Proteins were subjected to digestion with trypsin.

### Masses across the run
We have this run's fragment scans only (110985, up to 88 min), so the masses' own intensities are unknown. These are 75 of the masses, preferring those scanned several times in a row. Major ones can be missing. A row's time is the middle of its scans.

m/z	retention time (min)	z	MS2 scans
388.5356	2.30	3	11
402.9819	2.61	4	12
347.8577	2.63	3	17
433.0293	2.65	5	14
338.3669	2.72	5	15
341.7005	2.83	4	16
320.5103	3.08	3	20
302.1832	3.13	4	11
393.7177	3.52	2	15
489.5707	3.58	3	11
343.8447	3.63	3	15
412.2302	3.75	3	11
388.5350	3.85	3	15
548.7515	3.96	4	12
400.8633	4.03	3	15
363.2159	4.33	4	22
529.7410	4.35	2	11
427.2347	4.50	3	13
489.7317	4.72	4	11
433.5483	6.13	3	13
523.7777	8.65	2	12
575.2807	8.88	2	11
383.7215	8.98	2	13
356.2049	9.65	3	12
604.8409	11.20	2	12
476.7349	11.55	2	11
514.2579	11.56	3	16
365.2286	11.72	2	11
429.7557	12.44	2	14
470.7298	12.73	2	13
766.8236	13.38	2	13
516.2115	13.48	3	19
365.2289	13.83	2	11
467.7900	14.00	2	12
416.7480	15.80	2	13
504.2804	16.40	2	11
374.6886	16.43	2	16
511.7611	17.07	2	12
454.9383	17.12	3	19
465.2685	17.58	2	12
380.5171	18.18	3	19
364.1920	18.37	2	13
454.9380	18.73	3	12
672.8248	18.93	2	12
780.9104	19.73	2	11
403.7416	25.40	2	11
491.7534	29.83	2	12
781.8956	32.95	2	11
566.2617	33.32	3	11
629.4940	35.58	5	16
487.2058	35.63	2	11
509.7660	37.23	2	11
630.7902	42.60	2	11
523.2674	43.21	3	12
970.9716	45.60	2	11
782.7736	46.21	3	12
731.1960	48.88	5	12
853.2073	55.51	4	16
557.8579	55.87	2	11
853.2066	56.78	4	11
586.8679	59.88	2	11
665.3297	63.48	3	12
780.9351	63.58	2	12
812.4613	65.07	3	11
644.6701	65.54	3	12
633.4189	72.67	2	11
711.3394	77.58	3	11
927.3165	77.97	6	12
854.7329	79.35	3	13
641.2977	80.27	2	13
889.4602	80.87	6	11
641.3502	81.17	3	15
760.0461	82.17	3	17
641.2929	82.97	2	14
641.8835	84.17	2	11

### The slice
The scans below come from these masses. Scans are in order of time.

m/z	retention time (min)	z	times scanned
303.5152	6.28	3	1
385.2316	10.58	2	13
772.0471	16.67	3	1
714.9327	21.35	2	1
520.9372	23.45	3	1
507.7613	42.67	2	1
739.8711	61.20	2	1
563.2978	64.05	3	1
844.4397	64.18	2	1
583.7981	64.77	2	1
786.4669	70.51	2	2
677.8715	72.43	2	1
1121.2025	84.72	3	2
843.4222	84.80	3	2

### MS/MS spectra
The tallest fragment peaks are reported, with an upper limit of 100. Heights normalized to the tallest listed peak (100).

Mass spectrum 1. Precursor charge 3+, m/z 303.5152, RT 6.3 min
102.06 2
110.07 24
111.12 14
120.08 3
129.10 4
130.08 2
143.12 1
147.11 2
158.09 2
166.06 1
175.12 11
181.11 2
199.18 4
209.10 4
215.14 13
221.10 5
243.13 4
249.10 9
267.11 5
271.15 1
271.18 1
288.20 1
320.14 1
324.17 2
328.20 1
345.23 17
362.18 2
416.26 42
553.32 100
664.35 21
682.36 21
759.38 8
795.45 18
Identified fragments: y1 +R at 175.12, y2 +I at 288.20, y3 +G at 345.23, y4 +A at 416.26, y5 +H at 553.32, y6 +E at 682.36, y7 +L at 795.45, y1-NH3 at 158.09, y2-NH3 at 271.18, y3-NH3 at 328.20, y6-H2O at 664.35, a2 at 199.18, HA-CO internal at 181.11, HA internal at 209.10, LE-CO internal at 215.14, LE internal at 243.13, EH-H2O internal at 249.10, EH internal at 267.11, immonium E at 102.06, immonium H at 110.07
Ranking:
  ILEHAGIR - almost certain, 99%

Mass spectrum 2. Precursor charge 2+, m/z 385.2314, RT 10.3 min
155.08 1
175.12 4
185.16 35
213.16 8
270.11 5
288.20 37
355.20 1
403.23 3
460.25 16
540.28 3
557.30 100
Identified fragments: y1 +R at 175.12, y2 +L at 288.20, y3 +D at 403.23, y4 +G at 460.25, y5 +P at 557.30, b2 +IV at 213.16, y5-NH3 at 540.28, a2 at 185.16, PG internal at 155.08, PGD internal at 270.11
Ranking:
  IVPGDLR - highly likely, 90%

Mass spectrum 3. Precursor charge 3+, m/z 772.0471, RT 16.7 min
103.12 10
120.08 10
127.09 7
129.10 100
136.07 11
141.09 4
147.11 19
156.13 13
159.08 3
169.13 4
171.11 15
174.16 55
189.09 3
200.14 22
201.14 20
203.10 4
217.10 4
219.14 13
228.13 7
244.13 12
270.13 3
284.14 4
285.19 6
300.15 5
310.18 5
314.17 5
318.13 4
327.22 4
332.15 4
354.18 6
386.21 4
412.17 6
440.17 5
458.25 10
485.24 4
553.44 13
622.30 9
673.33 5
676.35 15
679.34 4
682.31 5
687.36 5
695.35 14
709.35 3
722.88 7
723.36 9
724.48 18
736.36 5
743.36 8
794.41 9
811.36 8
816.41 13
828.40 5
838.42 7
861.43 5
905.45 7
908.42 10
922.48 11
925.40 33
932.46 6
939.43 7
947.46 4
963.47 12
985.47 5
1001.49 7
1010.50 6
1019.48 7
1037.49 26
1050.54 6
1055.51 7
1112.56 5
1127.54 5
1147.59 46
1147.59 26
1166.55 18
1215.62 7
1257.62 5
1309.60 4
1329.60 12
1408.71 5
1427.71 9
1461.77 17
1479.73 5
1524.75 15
Identified fragments: y2 +YK at 310.18, y5 +HTF at 695.35, y6 +V at 794.41, y7 +Q at 922.48, y8 +Q at 1050.54, y9 +P at 1147.59, b2 +NI at 228.13, b5 +QEH at 622.30, b8 +TSD at 925.40, b10 +LQ at 1166.55, y1-H2O at 129.10, y7-NH3 at 905.45, a2 at 200.14, QPQ internal at 354.18, immonium F at 120.08, immonium Y at 136.07
Ranking:
  NIQEHTSDLQPQQVHTFYK selected as M+1 - almost certain, 99%

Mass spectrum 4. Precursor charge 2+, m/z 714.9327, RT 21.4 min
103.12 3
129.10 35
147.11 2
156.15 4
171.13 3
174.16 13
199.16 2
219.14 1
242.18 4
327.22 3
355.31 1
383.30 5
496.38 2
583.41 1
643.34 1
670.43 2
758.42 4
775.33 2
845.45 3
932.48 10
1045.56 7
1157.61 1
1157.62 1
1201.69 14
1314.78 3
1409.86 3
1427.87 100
Identified fragments: none
Ranking: no peptide assigned

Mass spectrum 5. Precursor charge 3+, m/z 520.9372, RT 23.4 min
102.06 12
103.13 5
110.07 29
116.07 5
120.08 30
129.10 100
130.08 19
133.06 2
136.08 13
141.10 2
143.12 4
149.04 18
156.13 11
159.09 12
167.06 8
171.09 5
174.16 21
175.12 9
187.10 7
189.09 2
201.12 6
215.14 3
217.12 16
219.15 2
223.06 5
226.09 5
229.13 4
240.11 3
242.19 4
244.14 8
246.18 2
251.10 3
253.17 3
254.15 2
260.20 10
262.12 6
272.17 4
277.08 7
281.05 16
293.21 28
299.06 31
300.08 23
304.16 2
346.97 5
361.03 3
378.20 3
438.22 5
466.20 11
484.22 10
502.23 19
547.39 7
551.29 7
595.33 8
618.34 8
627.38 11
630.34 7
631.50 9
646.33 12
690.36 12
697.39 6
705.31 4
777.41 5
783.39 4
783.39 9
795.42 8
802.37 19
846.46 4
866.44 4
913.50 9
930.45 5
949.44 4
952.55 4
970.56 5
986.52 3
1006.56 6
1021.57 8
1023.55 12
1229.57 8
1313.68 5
Identified fragments: y6 at 630.34, y7 +F at 777.41, b5 at 646.33, b6 +H at 783.39, b7 +F at 930.45, b10 +PDS at 1229.57, y1-H2O at 129.10, y2-NH3 at 201.12, a5 at 618.34, immonium H at 110.07, immonium F at 120.08
Ranking:
  RFENVHFPDSLAK selected as M+1 - about even, 50%

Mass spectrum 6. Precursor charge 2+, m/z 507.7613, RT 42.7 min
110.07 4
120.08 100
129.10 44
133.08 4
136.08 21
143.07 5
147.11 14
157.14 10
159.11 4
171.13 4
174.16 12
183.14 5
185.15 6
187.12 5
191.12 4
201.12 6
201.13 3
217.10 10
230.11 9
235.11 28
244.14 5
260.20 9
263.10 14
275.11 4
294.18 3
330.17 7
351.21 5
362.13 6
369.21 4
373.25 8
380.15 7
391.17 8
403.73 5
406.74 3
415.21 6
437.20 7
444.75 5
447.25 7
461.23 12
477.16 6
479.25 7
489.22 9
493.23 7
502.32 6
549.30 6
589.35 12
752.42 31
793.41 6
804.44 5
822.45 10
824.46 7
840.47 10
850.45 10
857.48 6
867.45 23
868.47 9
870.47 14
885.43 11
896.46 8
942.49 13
Identified fragments: y1 +K at 147.11, y2 +I at 260.20, y4 +EL at 502.32, y5 +S at 589.35, y6 +Y at 752.42, y7 +D at 867.45, b2 +FD at 263.10, y1-H2O at 129.10, a2 at 235.11, SEL internal at 330.17, YSE-H2O internal at 362.13, YSE internal at 380.15, YSEL internal at 493.23, immonium F at 120.08, immonium Y at 136.08
Ranking:
  FDYSELIK - almost certain, 99%

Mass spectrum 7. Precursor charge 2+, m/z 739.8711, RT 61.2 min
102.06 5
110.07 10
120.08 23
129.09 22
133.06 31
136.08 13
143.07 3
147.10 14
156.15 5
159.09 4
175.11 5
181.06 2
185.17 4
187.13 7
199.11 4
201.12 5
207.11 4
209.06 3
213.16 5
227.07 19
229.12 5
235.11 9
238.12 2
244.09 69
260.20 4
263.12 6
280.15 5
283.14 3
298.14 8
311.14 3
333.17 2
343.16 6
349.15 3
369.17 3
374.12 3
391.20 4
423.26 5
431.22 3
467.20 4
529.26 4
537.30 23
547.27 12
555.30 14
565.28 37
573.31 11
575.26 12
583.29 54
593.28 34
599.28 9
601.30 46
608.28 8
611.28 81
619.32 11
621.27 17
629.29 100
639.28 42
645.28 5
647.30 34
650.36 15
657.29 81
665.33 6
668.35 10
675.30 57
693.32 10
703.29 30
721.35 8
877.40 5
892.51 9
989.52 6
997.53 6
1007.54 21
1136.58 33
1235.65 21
Identified fragments: y2 +IK at 260.20, y3 +Y at 423.26, y4 +N at 537.30, y7 +ELL at 892.51, y8 +D at 1007.54, y9 +E at 1136.58, y10 +V at 1235.65, b2 +DQ at 244.09, b3 +V at 343.16, y8-H2O at 989.52, immonium E at 102.06, immonium Y at 136.08
Ranking:
  DQVEDELLNYIK - almost certain, 99%

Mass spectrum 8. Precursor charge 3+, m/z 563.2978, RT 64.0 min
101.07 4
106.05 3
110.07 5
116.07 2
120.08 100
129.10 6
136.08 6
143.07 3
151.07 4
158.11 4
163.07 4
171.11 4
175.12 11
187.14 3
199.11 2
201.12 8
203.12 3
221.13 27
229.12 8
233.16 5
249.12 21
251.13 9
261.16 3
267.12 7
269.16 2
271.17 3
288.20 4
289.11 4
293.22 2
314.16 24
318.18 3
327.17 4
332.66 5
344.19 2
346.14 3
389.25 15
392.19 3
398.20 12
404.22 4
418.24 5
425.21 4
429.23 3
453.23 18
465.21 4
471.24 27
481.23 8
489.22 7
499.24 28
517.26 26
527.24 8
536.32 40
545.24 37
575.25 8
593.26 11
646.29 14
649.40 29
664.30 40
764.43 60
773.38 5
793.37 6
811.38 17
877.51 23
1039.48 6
Identified fragments: y1 +R at 175.12, y2 +I at 288.20, y3 +T at 389.25, y4 +F at 536.32, y5 +L at 649.40, y6 +D at 764.43, y7 +L at 877.51, b4 at 465.21, b5 +Q at 593.26, b6 +A at 664.30, b6^2+ at 332.66, b7 +F at 811.38, b9 +LD at 1039.48, y2-NH3 at 271.17, b5-H2O at 575.25, b6-H2O at 646.29, b7-H2O at 793.37, PT-CO internal at 171.11, PT internal at 199.11, LD-CO internal at 201.12, FT-CO internal at 221.13, LD internal at 229.12, FT internal at 249.12, PTQ internal at 327.17, PTQA internal at 398.20, immonium Q at 101.07, immonium H at 110.07, immonium F at 120.08
Ranking:
  EHPTQAFLDLFTIR - almost certain, 99%

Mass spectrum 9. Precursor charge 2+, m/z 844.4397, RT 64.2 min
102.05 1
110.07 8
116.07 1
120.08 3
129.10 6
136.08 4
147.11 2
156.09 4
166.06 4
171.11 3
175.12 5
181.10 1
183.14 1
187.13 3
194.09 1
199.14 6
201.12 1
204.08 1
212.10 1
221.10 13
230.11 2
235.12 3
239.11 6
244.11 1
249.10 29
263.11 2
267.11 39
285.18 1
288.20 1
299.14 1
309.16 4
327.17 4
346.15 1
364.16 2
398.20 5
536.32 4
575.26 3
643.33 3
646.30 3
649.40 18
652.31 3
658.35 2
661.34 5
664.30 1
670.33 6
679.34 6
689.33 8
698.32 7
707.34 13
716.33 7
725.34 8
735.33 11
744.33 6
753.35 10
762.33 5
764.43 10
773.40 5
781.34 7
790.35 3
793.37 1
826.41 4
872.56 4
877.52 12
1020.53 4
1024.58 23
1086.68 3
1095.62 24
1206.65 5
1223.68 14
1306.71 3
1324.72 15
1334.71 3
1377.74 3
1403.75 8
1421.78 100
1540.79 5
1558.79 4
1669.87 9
Same neutral mass as scan 8, in a different charge state and at about the same time. Recurring here: that scan's b6, y2, y4, y5, y6 and y7.
Identified fragments: y2 +IR at 288.20, y4 +FT at 536.32, y5 +L at 649.40, y6 +D at 764.43, y7 +L at 877.52, y8 +F at 1024.58, y9 +A at 1095.62, y10 +Q at 1223.68, y11 +T at 1324.72, y12 +P at 1421.78, b2 +EH at 267.11, b3 +P at 364.16, b6 +TQA at 664.30, y10-NH3 at 1206.65, y11-H2O at 1306.71, b2-H2O at 249.10, b3-H2O at 346.15, b5-H2O at 575.26, b6-H2O at 646.30, a2 at 239.11, TQ-H2O internal at 212.10, TQ internal at 230.11, HP internal at 235.12, PTQA internal at 398.20, immonium H at 110.07, immonium F at 120.08
Ranking:
  EHPTQAFLDLFTIR - almost certain, 99%

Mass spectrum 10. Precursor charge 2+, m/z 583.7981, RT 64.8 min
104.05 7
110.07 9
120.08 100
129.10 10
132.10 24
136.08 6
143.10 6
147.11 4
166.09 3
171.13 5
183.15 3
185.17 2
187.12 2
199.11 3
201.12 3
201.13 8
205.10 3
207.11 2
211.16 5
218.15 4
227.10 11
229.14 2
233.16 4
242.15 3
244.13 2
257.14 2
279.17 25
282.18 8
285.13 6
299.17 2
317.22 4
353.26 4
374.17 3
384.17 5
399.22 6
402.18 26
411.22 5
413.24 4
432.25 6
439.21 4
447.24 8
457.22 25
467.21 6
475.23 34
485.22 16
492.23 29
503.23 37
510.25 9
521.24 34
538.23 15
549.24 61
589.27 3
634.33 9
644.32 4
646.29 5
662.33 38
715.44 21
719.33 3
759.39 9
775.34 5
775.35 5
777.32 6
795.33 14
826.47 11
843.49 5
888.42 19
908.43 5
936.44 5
Identified fragments: y1 +L at 132.10, y2 +F at 279.17, b3 +TYH at 402.18, b4 +F at 549.24, b5 +L at 662.33, b6 +P at 759.39, b7 +E at 888.42, b3-H2O at 384.17, b5-H2O at 644.32, a5 at 634.33, PE-CO internal at 199.11, PE internal at 227.10, HF-CO internal at 257.14, HF internal at 285.13, immonium H at 110.07, immonium F at 120.08, immonium Y at 136.08
Ranking:
  TYHFLPEFL - almost certain, 99%

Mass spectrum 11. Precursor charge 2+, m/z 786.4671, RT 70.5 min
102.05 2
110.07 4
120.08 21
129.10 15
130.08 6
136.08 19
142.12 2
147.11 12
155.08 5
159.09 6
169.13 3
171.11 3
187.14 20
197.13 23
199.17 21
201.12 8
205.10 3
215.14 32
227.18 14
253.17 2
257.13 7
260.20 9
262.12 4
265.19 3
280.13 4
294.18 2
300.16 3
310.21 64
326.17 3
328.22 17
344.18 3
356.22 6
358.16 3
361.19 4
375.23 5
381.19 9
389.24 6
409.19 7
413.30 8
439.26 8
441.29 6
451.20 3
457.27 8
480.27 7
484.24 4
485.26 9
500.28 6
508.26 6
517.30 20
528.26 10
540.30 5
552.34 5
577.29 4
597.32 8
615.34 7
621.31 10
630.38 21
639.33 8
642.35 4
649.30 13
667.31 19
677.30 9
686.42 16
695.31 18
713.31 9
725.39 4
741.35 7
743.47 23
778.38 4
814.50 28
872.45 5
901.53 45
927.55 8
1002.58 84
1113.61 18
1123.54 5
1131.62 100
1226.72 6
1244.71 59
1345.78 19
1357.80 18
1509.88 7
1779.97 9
Identified fragments: y1 +K at 147.11, y2 +L at 260.20, y3 +E at 389.24, y4 +Q at 517.30, y5 +I at 630.38, y6 +L at 743.47, y7 +A at 814.50, y8 +S at 901.53, y9 +T at 1002.58, y10 +E at 1131.62, y11 +L at 1244.71, y12 +L at 1357.80, b2 +LT at 215.14, b3 +L at 328.22, y10-H2O at 1113.61, b2-H2O at 197.13, b3-H2O at 310.21, b5-H2O at 552.34, a2 at 187.14, LL internal at 227.18, LLE internal at 356.22, TLLE internal at 457.27, immonium E at 102.05
Ranking:
  LTLLETSALIQELK - almost certain, 99%

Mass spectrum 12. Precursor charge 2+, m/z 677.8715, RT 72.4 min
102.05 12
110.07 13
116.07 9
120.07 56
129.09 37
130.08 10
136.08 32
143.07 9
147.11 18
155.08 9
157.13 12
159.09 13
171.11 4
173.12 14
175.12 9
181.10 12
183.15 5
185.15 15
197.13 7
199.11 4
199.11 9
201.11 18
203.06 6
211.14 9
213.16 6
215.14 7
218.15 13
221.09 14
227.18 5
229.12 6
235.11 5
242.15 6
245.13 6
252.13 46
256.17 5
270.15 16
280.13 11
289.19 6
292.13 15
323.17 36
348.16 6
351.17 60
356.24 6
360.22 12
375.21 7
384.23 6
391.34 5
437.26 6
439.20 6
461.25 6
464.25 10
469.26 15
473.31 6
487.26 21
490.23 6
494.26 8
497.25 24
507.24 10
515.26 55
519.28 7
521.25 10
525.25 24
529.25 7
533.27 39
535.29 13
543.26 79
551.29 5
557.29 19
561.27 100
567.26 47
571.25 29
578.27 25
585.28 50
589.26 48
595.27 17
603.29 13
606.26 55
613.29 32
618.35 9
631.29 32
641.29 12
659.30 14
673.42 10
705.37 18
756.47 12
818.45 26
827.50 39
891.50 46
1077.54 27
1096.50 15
Identified fragments: y1 +K at 147.11, y2 +A at 218.15, y3 +A at 289.19, y4 +A at 360.22, y5 +L at 473.31, y7 +TV at 673.42, y9 +AM(+15.99) at 891.50, b3 +(-17.03)-QPA at 280.13, b4 +A at 351.17, b5 +L at 464.25, b6 +A at 535.29, y9-CH4SO at 827.50, a2 at 181.10, a3 at 252.13, a4 at 323.17
Ranking:
  (-17.03)-QPAALAM(+15.99)TVLAAAK - almost certain, 99%

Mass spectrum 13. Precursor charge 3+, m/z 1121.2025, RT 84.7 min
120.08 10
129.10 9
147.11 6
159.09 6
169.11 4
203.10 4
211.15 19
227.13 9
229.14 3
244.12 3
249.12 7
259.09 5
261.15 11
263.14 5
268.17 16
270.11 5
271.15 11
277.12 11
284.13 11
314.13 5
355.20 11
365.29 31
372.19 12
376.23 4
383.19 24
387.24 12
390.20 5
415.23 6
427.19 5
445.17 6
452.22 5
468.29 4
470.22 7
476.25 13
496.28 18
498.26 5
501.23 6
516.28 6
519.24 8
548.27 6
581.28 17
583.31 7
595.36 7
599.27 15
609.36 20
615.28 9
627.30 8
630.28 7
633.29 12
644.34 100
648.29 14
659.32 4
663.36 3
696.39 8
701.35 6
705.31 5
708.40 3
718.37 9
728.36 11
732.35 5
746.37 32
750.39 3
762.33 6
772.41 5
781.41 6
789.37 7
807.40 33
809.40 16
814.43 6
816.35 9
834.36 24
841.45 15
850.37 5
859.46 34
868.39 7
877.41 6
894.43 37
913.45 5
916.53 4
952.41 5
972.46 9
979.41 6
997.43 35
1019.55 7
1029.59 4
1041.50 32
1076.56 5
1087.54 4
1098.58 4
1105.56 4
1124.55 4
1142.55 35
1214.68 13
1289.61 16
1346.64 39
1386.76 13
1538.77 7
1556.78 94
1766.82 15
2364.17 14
Identified fragments: none
Ranking: not identified

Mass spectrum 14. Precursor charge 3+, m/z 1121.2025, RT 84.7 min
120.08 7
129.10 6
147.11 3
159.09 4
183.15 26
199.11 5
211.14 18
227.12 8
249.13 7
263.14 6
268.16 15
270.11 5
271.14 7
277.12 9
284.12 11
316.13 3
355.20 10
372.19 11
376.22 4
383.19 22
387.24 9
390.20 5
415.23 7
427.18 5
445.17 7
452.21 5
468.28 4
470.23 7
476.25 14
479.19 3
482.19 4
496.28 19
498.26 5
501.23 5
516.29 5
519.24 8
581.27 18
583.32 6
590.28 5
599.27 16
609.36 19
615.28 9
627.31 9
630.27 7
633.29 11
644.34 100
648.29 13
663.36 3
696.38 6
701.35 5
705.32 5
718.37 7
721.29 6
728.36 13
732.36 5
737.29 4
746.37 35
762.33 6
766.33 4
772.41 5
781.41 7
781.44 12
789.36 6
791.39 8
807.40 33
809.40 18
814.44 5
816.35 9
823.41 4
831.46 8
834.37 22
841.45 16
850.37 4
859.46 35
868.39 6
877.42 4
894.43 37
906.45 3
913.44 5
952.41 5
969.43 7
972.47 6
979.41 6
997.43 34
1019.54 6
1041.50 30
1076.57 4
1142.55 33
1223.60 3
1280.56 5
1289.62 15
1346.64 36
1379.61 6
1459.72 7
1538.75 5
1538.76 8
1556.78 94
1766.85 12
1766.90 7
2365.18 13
Identified fragments: none
Ranking: no reliable match

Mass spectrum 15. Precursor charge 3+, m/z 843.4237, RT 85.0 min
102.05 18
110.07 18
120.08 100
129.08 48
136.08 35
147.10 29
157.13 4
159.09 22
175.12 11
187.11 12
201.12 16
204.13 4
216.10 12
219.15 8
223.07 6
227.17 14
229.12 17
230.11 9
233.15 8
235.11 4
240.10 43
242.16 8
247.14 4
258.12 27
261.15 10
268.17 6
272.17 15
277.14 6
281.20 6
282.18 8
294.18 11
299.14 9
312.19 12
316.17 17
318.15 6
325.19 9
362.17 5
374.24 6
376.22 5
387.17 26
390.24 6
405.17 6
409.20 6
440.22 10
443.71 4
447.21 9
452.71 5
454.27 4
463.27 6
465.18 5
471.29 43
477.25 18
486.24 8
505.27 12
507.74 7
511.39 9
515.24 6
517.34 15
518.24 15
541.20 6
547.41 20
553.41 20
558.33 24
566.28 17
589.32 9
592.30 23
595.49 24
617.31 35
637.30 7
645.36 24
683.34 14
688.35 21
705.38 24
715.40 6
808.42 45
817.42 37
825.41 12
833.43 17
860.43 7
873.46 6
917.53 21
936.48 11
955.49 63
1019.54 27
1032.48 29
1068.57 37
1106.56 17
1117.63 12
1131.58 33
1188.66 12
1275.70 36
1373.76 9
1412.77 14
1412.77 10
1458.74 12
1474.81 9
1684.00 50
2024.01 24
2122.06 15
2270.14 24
Identified fragments: y3 +TQK at 376.22, y4 +T at 477.25, y5 +D at 592.30, y6 +L at 705.38, y8 +VL at 917.53, y10 +TV at 1117.63, y11 +A at 1188.66, y12 +S at 1275.70, y13 +H at 1412.77, y15^2+ +WF at 873.46, y17 +DY at 2024.01, y19 +FV at 2270.14, b3 +EQF at 405.17, y6-NH3 at 688.35, b2-H2O at 240.10, b3-H2O at 387.17, b4-H2O at 486.24, a1 at 102.05, a2 at 230.11, FVD internal at 362.17, DYW internal at 465.18, immonium H at 110.07, immonium F at 120.08, immonium Y at 136.08
Ranking:
  EQFVDYWFHSATVVLLDTTQK selected as M+1 - almost certain, 99%

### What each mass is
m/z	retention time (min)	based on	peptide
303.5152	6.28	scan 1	ILEHAGIR
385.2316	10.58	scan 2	IVPGDLR
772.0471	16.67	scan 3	NIQEHTSDLQPQQVHTFYK selected as M+1
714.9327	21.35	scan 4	unknown
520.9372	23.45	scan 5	RFENVHFPDSLAK selected as M+1 (uncertain)
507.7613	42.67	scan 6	FDYSELIK
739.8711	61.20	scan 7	DQVEDELLNYIK
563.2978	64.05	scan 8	EHPTQAFLDLFTIR
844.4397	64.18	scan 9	EHPTQAFLDLFTIR
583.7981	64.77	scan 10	TYHFLPEFL
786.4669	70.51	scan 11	LTLLETSALIQELK
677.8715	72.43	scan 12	(-17.03)-QPAALAM(+15.99)TVLAAAK
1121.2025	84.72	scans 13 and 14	unknown
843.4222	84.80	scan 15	EQFVDYWFHSATVVLLDTTQK selected as M+1